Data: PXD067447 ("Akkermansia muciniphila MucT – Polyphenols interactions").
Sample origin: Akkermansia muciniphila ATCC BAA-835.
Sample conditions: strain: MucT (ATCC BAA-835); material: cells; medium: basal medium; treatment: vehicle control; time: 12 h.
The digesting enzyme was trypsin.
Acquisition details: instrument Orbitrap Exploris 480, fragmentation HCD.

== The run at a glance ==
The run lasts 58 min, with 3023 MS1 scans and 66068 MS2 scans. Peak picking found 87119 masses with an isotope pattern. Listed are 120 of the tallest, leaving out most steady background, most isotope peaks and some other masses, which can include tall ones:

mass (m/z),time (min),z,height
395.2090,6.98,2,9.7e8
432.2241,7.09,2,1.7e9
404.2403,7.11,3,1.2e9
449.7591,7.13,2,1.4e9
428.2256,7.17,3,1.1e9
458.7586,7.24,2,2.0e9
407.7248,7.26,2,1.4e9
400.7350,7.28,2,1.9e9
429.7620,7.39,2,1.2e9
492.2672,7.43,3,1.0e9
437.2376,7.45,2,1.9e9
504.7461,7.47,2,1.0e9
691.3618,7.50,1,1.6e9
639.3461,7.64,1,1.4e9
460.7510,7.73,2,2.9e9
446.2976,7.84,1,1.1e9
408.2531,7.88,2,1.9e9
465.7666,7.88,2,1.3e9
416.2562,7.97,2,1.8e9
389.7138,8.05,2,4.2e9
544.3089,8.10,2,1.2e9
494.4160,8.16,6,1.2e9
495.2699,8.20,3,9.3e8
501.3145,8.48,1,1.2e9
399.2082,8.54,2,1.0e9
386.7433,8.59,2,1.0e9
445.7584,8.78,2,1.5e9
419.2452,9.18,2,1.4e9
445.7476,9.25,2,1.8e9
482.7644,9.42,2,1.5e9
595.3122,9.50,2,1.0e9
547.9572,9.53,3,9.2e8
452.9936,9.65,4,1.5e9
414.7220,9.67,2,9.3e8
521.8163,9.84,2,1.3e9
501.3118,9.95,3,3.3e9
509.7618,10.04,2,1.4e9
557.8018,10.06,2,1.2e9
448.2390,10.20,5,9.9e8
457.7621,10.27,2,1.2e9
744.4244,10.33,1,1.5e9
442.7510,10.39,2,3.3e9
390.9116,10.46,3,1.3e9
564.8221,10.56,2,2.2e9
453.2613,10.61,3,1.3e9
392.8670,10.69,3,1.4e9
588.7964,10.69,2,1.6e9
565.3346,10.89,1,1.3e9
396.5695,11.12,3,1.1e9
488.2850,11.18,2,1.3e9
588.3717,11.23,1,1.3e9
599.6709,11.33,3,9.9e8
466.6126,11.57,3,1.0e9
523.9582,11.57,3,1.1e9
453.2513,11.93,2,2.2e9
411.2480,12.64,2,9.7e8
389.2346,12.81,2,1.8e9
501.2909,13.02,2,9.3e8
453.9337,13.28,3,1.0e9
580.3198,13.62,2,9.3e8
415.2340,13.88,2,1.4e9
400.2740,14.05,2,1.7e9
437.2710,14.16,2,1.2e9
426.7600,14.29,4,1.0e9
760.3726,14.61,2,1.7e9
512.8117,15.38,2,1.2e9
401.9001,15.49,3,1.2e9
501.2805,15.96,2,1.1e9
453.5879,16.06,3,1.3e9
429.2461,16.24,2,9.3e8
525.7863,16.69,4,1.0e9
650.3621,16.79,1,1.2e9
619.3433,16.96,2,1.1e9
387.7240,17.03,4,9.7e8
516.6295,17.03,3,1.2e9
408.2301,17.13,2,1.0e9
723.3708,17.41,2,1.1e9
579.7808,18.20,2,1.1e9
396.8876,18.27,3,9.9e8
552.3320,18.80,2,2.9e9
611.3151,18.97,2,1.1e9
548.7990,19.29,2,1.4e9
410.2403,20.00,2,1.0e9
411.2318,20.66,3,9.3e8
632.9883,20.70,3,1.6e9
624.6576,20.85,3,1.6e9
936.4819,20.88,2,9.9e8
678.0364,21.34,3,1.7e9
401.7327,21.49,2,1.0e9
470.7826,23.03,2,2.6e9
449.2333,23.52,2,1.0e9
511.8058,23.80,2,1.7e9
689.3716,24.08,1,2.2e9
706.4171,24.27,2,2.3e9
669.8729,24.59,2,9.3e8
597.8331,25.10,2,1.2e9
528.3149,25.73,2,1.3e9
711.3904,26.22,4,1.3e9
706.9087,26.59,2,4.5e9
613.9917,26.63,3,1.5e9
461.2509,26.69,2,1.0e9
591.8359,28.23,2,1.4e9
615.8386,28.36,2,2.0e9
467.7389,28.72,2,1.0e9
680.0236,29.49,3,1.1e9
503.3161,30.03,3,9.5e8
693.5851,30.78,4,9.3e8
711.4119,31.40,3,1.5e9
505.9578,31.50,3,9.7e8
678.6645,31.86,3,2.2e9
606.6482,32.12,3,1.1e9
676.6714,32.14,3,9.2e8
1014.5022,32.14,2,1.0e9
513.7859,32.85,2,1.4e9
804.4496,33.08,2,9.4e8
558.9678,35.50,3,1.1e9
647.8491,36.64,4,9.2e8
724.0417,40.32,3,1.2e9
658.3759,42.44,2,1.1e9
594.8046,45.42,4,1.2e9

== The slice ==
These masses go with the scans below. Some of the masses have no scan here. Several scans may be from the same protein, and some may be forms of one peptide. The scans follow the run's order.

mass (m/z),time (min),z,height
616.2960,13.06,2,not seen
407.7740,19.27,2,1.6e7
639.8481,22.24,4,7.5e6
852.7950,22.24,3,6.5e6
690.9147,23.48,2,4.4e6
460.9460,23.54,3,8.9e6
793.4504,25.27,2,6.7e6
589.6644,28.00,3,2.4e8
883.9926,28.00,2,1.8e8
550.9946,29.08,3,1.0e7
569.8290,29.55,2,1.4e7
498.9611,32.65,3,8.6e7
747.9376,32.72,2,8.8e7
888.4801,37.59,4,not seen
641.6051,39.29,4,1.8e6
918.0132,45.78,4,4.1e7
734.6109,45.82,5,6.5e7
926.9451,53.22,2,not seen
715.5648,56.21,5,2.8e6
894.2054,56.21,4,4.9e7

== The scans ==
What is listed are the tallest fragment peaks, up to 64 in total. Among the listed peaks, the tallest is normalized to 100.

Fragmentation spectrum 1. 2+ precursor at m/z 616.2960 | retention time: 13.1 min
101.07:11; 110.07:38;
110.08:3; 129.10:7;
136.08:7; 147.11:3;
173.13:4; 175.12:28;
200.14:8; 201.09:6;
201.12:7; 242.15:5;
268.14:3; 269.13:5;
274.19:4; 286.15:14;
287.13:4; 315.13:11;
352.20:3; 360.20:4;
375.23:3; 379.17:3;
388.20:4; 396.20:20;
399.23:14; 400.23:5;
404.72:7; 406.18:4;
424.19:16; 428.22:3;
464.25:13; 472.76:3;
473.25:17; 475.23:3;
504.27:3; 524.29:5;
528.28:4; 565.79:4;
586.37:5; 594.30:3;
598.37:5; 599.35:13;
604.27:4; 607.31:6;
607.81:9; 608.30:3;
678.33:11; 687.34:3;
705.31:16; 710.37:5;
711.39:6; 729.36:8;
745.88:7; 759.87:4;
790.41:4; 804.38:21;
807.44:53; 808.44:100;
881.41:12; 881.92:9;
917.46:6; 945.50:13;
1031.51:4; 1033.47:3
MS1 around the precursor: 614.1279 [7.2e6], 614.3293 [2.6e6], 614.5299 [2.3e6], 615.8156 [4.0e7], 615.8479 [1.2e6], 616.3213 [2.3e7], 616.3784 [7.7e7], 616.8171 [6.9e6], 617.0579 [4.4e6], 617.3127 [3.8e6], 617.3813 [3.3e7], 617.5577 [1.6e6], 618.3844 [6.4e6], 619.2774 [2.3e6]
Explained peaks: immonium Q = 101.07; y1 = 175.12; b2 = 201.09; y2-NH3 = 286.15; a3 = 287.13; b3 = 315.13; y3 = 360.20; b4 = 428.22; y4 = 475.23; y5 = 604.27; y6 = 705.31; y7 = 804.38; y8 = 917.46; y9 = 1031.51
Candidate peptides:
1. AENIVTEDGQR - highly likely, 90%

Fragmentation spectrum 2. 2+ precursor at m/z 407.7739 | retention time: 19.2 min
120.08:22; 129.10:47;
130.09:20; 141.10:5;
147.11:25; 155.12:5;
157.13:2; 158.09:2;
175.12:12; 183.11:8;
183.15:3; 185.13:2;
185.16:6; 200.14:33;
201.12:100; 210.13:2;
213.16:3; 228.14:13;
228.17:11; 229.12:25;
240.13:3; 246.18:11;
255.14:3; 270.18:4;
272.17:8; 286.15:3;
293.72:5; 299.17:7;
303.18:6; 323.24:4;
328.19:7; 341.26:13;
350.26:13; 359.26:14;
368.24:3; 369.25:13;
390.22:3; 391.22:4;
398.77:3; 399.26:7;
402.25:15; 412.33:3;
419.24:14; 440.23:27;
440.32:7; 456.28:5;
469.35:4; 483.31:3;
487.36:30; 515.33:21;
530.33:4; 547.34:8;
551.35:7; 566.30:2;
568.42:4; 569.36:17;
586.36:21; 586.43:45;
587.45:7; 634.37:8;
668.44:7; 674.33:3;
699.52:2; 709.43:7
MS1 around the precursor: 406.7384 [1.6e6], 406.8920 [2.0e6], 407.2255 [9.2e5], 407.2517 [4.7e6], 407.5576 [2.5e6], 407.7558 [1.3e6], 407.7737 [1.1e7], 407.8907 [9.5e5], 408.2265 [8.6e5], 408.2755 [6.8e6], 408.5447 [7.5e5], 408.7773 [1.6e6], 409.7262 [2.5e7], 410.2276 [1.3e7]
Explained peaks: y1-H2O = 129.10; y1-NH3 = 130.09; y1 = 147.11; int. LV-CO = 185.16; a2 = 201.12; int. LV = 213.16; y2-H2O = 228.17; b2 = 229.12; y2 = 246.18; y5++ = 293.72; b3 = 328.19; y3-H2O = 341.26; y6++ = 350.26; y3 = 359.26; prec-H2O++ = 398.77; prec-NH3++ = 399.26; int. VKLV = 440.32; b4 = 456.28; y4-H2O = 469.35; y4 = 487.36; b5-H2O = 551.35; b5 = 569.36; y5 = 586.43; b6 = 668.44; y6 = 699.52
Candidate peptides:
1. DLVKLVK - almost certain, 99%
Apparently also in the isolation window: NLAIVGAR, 2+, precursor 407.25. Ions: y1 = 175.12; b2 = 228.14; b3 = 299.17; y3 = 303.18; y4 = 402.25; y5 = 515.33; y6 = 586.36

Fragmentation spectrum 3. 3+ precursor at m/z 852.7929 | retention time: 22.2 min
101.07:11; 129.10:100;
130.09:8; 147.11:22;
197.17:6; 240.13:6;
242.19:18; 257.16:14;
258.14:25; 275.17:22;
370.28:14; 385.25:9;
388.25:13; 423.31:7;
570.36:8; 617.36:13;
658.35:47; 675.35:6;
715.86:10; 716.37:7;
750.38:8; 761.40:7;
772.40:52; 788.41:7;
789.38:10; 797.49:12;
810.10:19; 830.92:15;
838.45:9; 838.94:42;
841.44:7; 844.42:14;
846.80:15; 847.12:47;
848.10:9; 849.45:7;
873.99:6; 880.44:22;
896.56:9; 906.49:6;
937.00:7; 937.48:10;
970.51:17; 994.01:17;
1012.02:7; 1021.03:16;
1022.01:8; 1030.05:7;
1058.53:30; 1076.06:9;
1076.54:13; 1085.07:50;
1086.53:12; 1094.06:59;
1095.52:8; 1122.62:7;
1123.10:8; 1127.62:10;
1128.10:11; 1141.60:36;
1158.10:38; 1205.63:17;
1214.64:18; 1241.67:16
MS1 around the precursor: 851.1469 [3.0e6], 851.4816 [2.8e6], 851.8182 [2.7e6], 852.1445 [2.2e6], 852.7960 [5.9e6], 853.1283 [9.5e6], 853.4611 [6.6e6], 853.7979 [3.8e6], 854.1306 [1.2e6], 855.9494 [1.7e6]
Explained peaks: immonium Q = 101.07; y1-H2O = 129.10; y1-NH3 = 130.09; y1 = 147.11; b2 = 242.19; y2-H2O = 257.16; y2-NH3 = 258.14; y2 = 275.17; b3 = 370.28; y3 = 388.25; b4-H2O = 423.31; b5 = 570.36; y5 = 617.36; y11++ = 658.35; y12++ = 715.86; y20+++ = 772.40; b7 = 797.49; y21+++ = 810.10; y14++ = 830.92; prec-H2O+++ = 846.80; prec-NH3+++ = 847.12; b15++ = 849.45; y15++ = 880.44; b8 = 896.56; y16++ = 937.00; b17++ = 970.51; y17++ = 994.01; b18-H2O++ = 1012.02; b18++ = 1021.03; y18++ = 1058.53; b19-H2O++ = 1076.06; b19-NH3++ = 1076.54; b19++ = 1085.07; y19++ = 1094.06; b20++ = 1141.60; y20++ = 1158.10; b21++ = 1205.63; y21++ = 1214.64; b11 = 1241.67
Candidate peptides:
1. KLKAENIVTEDGQRDLETQIQK - almost certain, 99%

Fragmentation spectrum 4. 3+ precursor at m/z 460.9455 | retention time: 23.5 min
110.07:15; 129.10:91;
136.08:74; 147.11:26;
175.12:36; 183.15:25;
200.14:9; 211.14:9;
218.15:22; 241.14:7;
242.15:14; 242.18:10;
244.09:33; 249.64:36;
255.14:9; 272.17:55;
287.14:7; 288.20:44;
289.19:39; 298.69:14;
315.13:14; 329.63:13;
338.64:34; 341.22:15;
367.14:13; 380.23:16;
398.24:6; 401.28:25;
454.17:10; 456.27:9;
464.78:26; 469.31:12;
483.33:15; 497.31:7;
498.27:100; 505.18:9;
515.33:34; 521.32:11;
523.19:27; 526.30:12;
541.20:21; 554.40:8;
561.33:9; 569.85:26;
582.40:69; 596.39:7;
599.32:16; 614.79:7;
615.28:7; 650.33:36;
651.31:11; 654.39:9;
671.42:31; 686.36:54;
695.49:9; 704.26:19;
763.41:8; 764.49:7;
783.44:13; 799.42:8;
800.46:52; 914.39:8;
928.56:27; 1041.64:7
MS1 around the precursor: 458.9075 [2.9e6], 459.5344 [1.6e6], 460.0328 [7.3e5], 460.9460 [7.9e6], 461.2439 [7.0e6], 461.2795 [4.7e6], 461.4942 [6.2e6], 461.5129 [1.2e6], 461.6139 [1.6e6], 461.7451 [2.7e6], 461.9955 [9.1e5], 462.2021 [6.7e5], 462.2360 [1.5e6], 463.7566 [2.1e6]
Explained peaks: y1 = 175.12; int. GLA = 242.15; b2 = 242.18; y4++ = 249.64; y2-NH3 = 255.14; y2 = 272.17; int. GLAV = 341.22; b5 = 483.33; y4 = 498.27; a6 = 554.40; y11-H2O++ = 561.33; b6 = 582.40; y5 = 599.32; y6 = 686.36; b7 = 695.49; y7 = 799.42
Candidate peptides:
1. LKGLAVISTPEPR - almost certain, 99%
Apparently also in the isolation window: DGGHSSYPLKEGVNIIR, 4+, precursor 461.24. Ions: y2 = 288.20; b4 = 367.14; y4 = 515.33; b6 = 541.20; y6 = 671.42; b7 = 704.26; y7 = 800.46; y8 = 928.56; y9 = 1041.64

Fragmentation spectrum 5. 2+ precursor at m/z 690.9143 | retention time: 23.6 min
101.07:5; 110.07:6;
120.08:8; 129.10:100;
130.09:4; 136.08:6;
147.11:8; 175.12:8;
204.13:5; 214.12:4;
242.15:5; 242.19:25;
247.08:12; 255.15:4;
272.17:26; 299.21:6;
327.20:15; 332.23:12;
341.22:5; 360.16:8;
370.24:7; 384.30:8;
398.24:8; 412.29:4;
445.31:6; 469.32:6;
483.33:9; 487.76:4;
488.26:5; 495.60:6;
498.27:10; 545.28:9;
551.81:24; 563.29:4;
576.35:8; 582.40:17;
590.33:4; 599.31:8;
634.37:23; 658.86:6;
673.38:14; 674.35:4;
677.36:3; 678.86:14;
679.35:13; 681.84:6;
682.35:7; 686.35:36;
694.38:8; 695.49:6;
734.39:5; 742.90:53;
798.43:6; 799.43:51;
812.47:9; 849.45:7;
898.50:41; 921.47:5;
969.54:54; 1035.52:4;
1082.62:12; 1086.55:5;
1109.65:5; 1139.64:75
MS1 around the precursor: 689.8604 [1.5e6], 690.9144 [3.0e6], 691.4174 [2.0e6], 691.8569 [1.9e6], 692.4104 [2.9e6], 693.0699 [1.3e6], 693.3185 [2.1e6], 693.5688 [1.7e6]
Same neutral mass as scan 4, in a different charge state and at about the same time. Recurring here: scan 4's b6, b7, y1, y2, y4, y5, y6 and y7.
Explained peaks: y1 = 175.12; int. GLA = 242.15; b2 = 242.19; y2-NH3 = 255.15; y2 = 272.17; b3 = 299.21; int. GLAV = 341.22; int. KGLA = 370.24; a4 = 384.30; b4 = 412.29; b5 = 483.33; y4 = 498.27; b6 = 582.40; y5 = 599.31; y12++ = 634.37; y6 = 686.35; b7 = 695.49; y7 = 799.43; y8 = 898.50; y9 = 969.54; y10 = 1082.62; b11 = 1109.65; y11 = 1139.64
Candidate peptides:
1. LKGLAVISTPEPR - almost certain, 99%

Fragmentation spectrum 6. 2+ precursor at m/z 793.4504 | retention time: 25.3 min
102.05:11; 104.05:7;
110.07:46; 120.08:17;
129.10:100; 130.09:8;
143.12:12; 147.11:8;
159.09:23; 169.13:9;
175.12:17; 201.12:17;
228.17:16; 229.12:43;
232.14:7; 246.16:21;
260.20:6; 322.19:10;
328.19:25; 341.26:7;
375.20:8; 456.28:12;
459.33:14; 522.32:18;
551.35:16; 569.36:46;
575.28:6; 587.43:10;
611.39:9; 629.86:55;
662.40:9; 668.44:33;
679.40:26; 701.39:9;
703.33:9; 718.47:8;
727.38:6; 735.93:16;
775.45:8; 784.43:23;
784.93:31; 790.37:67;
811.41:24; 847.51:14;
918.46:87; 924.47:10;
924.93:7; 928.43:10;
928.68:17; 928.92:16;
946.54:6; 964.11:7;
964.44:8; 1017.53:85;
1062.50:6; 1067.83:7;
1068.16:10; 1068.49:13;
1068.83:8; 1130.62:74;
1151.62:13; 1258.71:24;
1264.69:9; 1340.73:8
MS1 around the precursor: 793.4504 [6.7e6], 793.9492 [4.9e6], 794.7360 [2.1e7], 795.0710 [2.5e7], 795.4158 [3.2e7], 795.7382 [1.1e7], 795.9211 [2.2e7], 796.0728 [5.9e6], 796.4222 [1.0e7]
Against scan 2, the neutral mass is about 771.35 Da heavier. The peaks in common include that scan's b2, b3, b4, b5 and b6. Moved by the same mass, divided by the ion's charge: that scan's y1 to 918.46 (y8 here), y2 to 1017.53 (y9 here), y3 to 1130.62 (y10 here), y4 to 1258.71 (y11 here), y5++ to 679.40 (y12++ here).
Explained peaks: immonium E = 102.05; y1 = 175.12; a2 = 201.12; int. VK = 228.17; b2 = 229.12; y2 = 246.16; b3 = 328.19; int. LVK = 341.26; y3 = 375.20; b4 = 456.28; b5-H2O = 551.35; b5 = 569.36; y5 = 575.28; y11++ = 629.86; b6 = 668.44; y12++ = 679.40; y6 = 703.33; y13++ = 735.93; prec-NH3++ = 784.93; y7 = 790.37; y8 = 918.46; y9 = 1017.53; y10 = 1130.62; y11 = 1258.71; b12 = 1340.73
Candidate peptides:
1. DLVKLVKSQAEEAR - almost certain, 99%
Apparently also in the isolation window: TFICSEKEEDAGPTNHWADPVEMKAKLK, 4+, precursor 794.39. Ions: y1 = 147.11; y2 = 260.20; y4 = 459.33; y5 = 587.43; y6 = 718.47; y7 = 847.51

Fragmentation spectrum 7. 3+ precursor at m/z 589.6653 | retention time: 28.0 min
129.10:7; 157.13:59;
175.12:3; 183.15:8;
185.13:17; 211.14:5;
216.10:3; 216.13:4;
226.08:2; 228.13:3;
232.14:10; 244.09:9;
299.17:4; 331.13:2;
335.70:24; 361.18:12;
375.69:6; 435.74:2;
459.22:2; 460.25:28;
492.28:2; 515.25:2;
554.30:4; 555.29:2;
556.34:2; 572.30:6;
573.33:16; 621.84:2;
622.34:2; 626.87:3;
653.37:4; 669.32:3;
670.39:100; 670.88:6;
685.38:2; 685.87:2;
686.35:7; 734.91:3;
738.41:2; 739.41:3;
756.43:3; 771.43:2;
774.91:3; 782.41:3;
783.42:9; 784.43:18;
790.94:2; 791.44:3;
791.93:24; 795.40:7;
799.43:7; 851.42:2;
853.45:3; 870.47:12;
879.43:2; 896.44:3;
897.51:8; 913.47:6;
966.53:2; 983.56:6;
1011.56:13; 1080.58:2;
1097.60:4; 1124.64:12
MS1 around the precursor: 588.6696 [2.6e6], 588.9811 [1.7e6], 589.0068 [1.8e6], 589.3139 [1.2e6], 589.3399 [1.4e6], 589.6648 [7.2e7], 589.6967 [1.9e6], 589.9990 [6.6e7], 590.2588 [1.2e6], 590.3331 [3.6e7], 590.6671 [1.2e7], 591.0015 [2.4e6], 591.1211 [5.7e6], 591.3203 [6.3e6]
Explained peaks: a2 = 157.13; y1 = 175.12; int. PL-CO = 183.15; b2 = 185.13; int. PL = 211.14; int. NE-CO = 216.10; int. SK = 216.13; int. NE-H2O = 226.08; int. IN = 228.13; y2 = 232.14; int. NE = 244.09; b3 = 299.17; int. NES = 331.13; y6++ = 335.70; y3 = 361.18; b8++ = 435.74; int. NESK = 459.22; y4 = 460.25; b9++ = 492.28; b5 = 515.25; y5 = 573.33; y11++ = 626.87; y6-NH3 = 653.37; y6 = 670.39; y13++ = 734.91; b7-H2O = 738.41; b7 = 756.43; y14-NH3++ = 783.42; y7 = 784.43; y14++ = 791.93; b8-NH3 = 853.45; b8 = 870.47; y8 = 897.51; b9-NH3 = 966.53; b9 = 983.56; y9 = 1011.56; b10 = 1097.60; y10 = 1124.64
Candidate peptides:
1. AINESKLNLNPLVEGR - almost certain, 99%

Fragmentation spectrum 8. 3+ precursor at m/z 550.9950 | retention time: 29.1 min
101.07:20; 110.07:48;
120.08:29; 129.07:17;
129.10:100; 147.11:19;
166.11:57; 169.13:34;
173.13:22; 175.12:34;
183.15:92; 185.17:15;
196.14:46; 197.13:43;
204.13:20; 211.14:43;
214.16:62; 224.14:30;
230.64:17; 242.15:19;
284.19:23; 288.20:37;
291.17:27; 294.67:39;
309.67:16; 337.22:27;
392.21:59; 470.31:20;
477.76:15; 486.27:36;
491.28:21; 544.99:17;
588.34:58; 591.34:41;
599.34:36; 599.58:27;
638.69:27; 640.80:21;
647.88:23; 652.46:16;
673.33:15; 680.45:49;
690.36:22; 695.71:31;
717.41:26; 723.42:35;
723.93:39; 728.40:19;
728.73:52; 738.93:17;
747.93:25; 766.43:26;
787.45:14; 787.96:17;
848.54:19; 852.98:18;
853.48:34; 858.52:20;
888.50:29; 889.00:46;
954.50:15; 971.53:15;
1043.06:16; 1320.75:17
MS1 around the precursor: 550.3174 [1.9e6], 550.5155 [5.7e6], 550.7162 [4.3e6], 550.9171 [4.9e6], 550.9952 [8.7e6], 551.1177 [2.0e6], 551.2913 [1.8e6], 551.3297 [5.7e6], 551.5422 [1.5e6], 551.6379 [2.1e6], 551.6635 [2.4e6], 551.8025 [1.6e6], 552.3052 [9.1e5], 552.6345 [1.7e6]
Explained peaks: y2++ = 166.11; a2 = 173.13; y1 = 175.12; y3++ = 230.64; b5++ = 284.19; b4 = 470.31; y8-NH3++ = 477.76; y8++ = 486.27; prec-H2O+++ = 544.99; y10++ = 591.34; y11++ = 647.88; a6 = 652.46; y5-NH3 = 673.33; b6 = 680.45; y5 = 690.36; b13++ = 738.93; b8 = 848.54; y8-NH3 = 954.50; y8 = 971.53; b12 = 1320.75
Candidate peptides:
1. SIRLPIPALTEERR - almost certain, 99%
Apparently also in the isolation window: QILPIVNGHAMQPLRLYSKPVTSGK, 5+, precursor 550.32. Ions: y1 = 147.11; y2 = 204.13; b2 = 242.15; y3 = 291.17; y4 = 392.21; y5 = 491.28; y6 = 588.34

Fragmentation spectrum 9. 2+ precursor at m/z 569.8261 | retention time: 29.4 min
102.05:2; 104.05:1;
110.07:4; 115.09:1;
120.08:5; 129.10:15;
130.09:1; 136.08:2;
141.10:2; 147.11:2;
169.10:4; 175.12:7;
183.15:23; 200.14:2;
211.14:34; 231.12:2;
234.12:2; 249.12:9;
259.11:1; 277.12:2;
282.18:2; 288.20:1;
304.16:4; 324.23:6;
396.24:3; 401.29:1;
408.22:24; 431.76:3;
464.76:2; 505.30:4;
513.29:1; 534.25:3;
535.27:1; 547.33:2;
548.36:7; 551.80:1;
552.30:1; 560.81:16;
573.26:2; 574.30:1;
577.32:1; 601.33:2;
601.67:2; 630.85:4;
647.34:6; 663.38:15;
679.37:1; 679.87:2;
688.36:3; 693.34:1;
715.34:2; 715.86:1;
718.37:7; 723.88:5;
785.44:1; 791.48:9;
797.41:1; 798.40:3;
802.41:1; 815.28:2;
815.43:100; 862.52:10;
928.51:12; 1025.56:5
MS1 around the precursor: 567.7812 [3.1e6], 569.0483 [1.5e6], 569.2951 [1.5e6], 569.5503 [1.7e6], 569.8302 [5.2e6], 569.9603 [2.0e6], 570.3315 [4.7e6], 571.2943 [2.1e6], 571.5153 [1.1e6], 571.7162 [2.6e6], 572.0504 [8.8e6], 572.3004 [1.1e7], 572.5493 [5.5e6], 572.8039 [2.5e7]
Explained peaks: immonium E = 102.05; int. PA-CO = 141.10; int. PA = 169.10; y1 = 175.12; a2 = 183.15; b2 = 211.14; int. IPA = 282.18; y2 = 304.16; b3 = 324.23; y7++ = 408.22; y8++ = 464.76; y9++ = 513.29; y4 = 534.25; y5 = 647.34; y6 = 718.37; y7-H2O = 797.41; y7-NH3 = 798.40; y7 = 815.43; y8 = 928.51; y9 = 1025.56
Candidate peptides:
1. LPIPALTEER - almost certain, 99%

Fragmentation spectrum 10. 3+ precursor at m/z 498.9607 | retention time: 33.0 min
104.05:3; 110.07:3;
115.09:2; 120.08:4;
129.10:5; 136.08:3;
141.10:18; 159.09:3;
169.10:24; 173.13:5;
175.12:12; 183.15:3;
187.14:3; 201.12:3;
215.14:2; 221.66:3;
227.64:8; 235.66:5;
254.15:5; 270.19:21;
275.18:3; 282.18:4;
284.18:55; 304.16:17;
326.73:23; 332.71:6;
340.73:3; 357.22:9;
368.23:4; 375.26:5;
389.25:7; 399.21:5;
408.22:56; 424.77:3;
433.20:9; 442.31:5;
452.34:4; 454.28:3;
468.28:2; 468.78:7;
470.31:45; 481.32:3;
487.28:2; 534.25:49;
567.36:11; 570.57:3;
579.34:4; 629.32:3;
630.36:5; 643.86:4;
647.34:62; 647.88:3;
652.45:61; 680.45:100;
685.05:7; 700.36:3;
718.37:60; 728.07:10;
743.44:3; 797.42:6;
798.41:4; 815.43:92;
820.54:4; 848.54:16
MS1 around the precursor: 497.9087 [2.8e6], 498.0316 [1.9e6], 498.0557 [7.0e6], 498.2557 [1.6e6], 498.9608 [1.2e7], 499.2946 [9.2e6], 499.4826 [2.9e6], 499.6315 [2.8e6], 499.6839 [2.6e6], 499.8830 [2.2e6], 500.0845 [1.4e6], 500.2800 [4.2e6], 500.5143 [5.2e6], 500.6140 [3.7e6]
Relative to scan 8, this peptide measures about 156.10 Da lighter. The peaks in common include that scan's b4, b5++, b6, b8 and y1. Shifted by that mass, divided by the ion's charge: scan 8's y5 to 534.25 (y4 here), y8 to 815.43 (y7 here), y8++ to 408.22 (y7++ here).
Explained peaks: int. PA-CO = 141.10; int. PA = 169.10; a2 = 173.13; y1 = 175.12; int. LT-CO = 187.14; b2 = 201.12; int. LT = 215.14; b4++ = 235.66; b5-H2O++ = 275.18; int. IPA = 282.18; b5++ = 284.18; y2 = 304.16; b6++ = 340.73; b3 = 357.22; b7++ = 389.25; y7-H2O++ = 399.21; y7++ = 408.22; b8++ = 424.77; y3 = 433.20; a4 = 442.31; b4 = 470.31; b9++ = 481.32; y4 = 534.25; b5 = 567.36; y5-H2O = 629.32; y5 = 647.34; y11++ = 647.88; a6 = 652.45; b6 = 680.45; y6-H2O = 700.36; y6 = 718.37; y7-H2O = 797.42; y7 = 815.43; a8 = 820.54; b8 = 848.54
Candidate peptides:
1. SIRLPIPALTEER - almost certain, 99%

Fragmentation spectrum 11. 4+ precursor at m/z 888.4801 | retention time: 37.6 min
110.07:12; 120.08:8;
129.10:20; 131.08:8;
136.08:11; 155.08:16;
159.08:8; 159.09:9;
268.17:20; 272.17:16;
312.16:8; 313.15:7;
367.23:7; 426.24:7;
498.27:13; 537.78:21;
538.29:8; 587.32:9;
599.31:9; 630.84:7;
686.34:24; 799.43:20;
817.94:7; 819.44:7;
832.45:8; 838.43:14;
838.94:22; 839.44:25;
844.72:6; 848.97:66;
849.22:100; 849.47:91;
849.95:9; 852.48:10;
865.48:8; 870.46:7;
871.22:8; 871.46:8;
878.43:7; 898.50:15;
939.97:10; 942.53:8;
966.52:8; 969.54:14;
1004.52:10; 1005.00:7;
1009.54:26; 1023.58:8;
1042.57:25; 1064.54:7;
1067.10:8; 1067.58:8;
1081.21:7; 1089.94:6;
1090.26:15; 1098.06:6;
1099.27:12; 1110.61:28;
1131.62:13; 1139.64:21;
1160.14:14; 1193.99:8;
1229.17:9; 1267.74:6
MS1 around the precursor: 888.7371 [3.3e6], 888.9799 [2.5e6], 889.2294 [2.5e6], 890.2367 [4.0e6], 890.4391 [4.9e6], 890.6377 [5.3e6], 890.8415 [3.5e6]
Against scan 4, the neutral mass is about 2170.08 Da heavier. Shared peaks include that scan's y2, y4, y5, y6 and y7.
Explained peaks: immonium H = 110.07; a2 = 131.08; immonium Y = 136.08; b2 = 159.08; int. PGL = 268.17; y2 = 272.17; b4 = 313.15; int. PGLV = 367.23; b5 = 426.24; y4 = 498.27; y5 = 599.31; y6 = 686.34; y7 = 799.43; y23+++ = 819.44; y32++++ = 848.97; y32++++ iso1 = 849.22; y32++++ iso2 = 849.47; y24+++ = 852.48; y8 = 898.50; y27+++ = 966.52; y9 = 969.54; y28+++ = 1009.54; y19++ = 1023.58; y29+++ = 1042.57; y20++ = 1067.10; y31+++ = 1099.27; y21++ = 1110.61; y32+++ = 1131.62; y11 = 1139.64; y22++ = 1160.14; y12 = 1267.74
Candidate peptides:
1. ASPGLVENLDVHVSSYGSVMKLKGLAVISTPEPR - almost certain, 99%

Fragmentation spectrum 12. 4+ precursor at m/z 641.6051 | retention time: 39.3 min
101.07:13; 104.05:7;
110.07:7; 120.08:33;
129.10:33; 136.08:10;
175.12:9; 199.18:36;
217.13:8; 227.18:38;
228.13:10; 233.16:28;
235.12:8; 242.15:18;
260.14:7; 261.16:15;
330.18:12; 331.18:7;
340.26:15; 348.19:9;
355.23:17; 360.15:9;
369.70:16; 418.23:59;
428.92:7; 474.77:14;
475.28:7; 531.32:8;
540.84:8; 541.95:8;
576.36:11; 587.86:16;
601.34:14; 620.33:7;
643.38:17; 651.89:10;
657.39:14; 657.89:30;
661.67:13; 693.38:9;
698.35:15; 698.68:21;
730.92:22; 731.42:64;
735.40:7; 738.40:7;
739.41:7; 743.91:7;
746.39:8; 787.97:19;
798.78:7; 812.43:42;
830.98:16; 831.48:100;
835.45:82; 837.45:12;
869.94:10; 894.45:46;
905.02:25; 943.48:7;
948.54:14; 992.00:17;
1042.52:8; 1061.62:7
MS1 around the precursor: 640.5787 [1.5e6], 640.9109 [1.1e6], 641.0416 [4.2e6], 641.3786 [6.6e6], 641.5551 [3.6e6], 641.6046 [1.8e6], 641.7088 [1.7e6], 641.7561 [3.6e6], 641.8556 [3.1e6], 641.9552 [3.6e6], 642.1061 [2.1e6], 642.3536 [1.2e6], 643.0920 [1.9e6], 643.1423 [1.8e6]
Explained peaks: immonium Q = 101.07; immonium H = 110.07; immonium F = 120.08; y1-H2O = 129.10; a2 = 199.18; b2 = 227.18; y6++ = 331.18; b3 = 340.26; int. LIQ = 355.23; int. PFD = 360.15; y15+++ = 541.95; y11++ = 620.33; y18+++ = 661.67; y15++ = 812.43; y16++ = 869.94; y17++ = 943.48; y18++ = 992.00
Candidate peptides:
1. LILIQPFDPSTVHDIGRAINESK - highly likely, 90%

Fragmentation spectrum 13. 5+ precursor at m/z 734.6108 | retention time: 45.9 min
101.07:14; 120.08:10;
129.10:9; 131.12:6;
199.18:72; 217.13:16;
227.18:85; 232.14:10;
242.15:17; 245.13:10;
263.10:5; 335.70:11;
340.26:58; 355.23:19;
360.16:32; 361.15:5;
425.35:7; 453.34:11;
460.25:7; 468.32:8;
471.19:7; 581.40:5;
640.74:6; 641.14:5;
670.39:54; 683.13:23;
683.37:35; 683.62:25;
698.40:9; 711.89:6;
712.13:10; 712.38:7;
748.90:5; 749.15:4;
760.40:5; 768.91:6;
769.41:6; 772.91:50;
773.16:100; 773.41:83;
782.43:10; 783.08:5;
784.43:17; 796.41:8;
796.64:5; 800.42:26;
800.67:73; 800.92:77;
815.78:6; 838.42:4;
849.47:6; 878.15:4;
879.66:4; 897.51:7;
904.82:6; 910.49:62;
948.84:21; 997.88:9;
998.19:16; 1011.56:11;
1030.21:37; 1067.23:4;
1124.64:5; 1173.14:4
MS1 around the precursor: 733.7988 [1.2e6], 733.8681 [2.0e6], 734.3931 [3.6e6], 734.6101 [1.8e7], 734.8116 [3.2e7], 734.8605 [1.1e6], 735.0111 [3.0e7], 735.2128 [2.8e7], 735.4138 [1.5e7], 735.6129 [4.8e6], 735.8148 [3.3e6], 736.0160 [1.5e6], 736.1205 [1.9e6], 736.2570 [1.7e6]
Compared with scan 12, this peptide measures about 1105.63 Da heavier. Recurring here: scan 12's b2 and b3. Shifted by that mass, divided by the ion's charge: scan 12's y11++ to 1173.14 (y21++ here), y15+++ to 910.49 (y25+++ here), y18+++ to 1030.21 (y28+++ here).
Explained peaks: immonium Q = 101.07; immonium F = 120.08; a2 = 199.18; b2 = 227.18; y2 = 232.14; y6++ = 335.70; b3 = 340.26; int. LIQ = 355.23; int. PFD = 360.16; a4 = 425.35; b4 = 453.34; y4 = 460.25; int. ILIQ = 468.32; b5 = 581.40; y6 = 670.39; y19+++ = 698.40; y21+++ = 782.43; y7 = 784.43; y24+++ = 878.15; y8 = 897.51; y25+++ = 910.49; y26+++ = 948.84; y9 = 1011.56; y28+++ = 1030.21; b10 = 1124.64; y21++ = 1173.14
Candidate peptides:
1. LILIQPFDPSTVHDIGRAINESKLNLNPLVEGR - almost certain, 99%

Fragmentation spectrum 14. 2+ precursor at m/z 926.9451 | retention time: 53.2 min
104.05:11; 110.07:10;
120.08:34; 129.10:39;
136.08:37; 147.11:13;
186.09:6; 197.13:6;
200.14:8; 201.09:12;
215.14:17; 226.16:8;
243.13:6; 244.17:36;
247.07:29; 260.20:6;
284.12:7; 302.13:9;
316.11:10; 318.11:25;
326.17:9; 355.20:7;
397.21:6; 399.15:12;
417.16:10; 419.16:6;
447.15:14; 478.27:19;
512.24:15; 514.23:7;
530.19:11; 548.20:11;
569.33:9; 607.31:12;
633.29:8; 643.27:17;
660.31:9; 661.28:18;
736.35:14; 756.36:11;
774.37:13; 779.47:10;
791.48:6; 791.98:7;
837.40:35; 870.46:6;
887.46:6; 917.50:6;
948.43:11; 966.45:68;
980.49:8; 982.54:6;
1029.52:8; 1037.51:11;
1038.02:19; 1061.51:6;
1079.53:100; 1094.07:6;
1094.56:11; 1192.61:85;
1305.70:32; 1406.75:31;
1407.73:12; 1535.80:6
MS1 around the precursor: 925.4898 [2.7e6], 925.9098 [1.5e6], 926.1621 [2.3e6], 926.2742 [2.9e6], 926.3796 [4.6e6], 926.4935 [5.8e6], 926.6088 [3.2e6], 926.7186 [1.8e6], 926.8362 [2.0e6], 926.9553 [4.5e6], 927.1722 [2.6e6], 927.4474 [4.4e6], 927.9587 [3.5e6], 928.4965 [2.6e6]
Explained peaks: immonium M = 104.05; y1-H2O = 129.10; y1 = 147.11; int. TL-H2O = 197.13; int. AE = 201.09; int. TL = 215.14; int. LE = 243.13; b2 = 247.07; y2 = 260.20; int. AET-H2O = 284.12; int. AET = 302.13; int. DAE = 316.11; b3 = 318.11; int. DAET = 417.16; a4 = 419.16; b4 = 447.15; y4 = 478.27; b5-H2O = 530.19; b5 = 548.20; y5 = 607.31; a6 = 633.29; b6-H2O = 643.27; b6 = 661.28; y6 = 736.35; b7-H2O = 756.36; b7 = 774.37; y7 = 837.40; b8 = 887.46; y8-H2O = 948.43; y8 = 966.45; y9-H2O = 1061.51; y9 = 1079.53; y10 = 1192.61; y11 = 1305.70; y12 = 1406.75; y13 = 1535.80
Candidate peptides:
1. MDAETLLLETEESMLK - highly likely, 90%

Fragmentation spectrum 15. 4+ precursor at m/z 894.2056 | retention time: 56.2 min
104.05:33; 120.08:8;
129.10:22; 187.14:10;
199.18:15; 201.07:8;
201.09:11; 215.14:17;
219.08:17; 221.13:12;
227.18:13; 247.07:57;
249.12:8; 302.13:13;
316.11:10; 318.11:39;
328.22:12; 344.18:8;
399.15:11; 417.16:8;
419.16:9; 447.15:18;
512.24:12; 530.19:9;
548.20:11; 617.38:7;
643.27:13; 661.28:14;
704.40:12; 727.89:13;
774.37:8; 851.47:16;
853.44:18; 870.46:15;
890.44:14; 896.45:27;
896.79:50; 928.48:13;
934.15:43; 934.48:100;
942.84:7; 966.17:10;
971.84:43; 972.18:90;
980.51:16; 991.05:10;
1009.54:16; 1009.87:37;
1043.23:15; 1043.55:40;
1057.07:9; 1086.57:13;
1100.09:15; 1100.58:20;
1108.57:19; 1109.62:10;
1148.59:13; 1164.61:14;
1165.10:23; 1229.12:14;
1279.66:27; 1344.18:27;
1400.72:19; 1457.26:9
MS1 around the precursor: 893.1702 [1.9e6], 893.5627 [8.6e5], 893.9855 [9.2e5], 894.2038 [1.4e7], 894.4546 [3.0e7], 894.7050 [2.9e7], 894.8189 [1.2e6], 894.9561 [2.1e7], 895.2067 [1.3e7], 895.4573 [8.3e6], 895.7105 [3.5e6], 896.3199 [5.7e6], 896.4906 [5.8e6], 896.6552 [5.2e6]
Against scan 14, this peptide measures about 1720.92 Da heavier. The peaks in common include that scan's b2, b3, b4, b5, b6 and b7.
Explained peaks: immonium M = 104.05; immonium F = 120.08; y1-H2O = 129.10; int. TL-CO = 187.14; int. LL-CO = 199.18; int. AE = 201.09; int. TL = 215.14; a2 = 219.08; int. LL = 227.18; b2 = 247.07; int. AET = 302.13; int. DAE = 316.11; b3 = 318.11; int. TLL = 328.22; int. ETL = 344.18; int. DAET = 417.16; a4 = 419.16; b4 = 447.15; b5-H2O = 530.19; b5 = 548.20; y6 = 617.38; b6-H2O = 643.27; b6 = 661.28; y7 = 704.40; y13++ = 727.89; b7 = 774.37; y8 = 851.47; y23+++ = 853.44; y16++ = 870.46; y24+++ = 896.45; y24+++ iso1 = 896.79; y25+++ = 934.15; y25+++ iso1 = 934.48; y26+++ = 971.84; y26+++ iso1 = 972.18; y9 = 980.51; y18++ = 991.05; y27+++ = 1009.54; y27+++ iso1 = 1009.87; y28+++ = 1043.23; y28+++ iso1 = 1043.55; y20++ = 1100.09; y10 = 1108.57; y21++ = 1164.61; y21++ iso1 = 1165.10; y22++ = 1229.12; y23++ = 1279.66; y24++ = 1344.18; y25++ = 1400.72; y26++ = 1457.26
Candidate peptides:
1. MDAETLLLETEESMLKAVDFAKQEFSGVRTGK - almost certain, 99%

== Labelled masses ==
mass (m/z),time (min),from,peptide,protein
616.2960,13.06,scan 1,AENIVTEDGQR,frr
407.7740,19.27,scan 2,DLVKLVK,frr
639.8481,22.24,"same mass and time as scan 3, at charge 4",KLKAENIVTEDGQRDLETQIQK,frr
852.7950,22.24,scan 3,KLKAENIVTEDGQRDLETQIQK,frr
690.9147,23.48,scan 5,LKGLAVISTPEPR,frr
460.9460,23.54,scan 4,LKGLAVISTPEPR,frr
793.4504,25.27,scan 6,DLVKLVKSQAEEAR,frr
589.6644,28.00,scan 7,AINESKLNLNPLVEGR,frr
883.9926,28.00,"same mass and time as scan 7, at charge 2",AINESKLNLNPLVEGR,frr
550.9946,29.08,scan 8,SIRLPIPALTEERR,frr
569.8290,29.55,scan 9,LPIPALTEER,frr
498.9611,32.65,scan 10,SIRLPIPALTEER,frr
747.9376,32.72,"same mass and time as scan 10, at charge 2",SIRLPIPALTEER,frr
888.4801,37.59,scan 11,ASPGLVENLDVHVSSYGSVMKLKGLAVISTPEPR,frr
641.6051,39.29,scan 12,LILIQPFDPSTVHDIGRAINESK,frr
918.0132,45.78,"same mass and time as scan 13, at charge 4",LILIQPFDPSTVHDIGRAINESKLNLNPLVEGR,frr
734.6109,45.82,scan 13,LILIQPFDPSTVHDIGRAINESKLNLNPLVEGR,frr
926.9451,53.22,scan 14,MDAETLLLETEESMLK,frr
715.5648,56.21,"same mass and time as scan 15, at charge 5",MDAETLLLETEESMLKAVDFAKQEFSGVRTGK,frr
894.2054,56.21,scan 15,MDAETLLLETEESMLKAVDFAKQEFSGVRTGK,frr

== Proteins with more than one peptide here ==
- Scans 1, 2, 3, 4, 5, 6, 7, 8, 9, 10, 11, 12, 13, 14 and 15: 14 peptides of Ribosome-recycling factor (frr, B2UKL9). These scans cover residues 1-113, 115-128 and 144-165 of its 188 residues.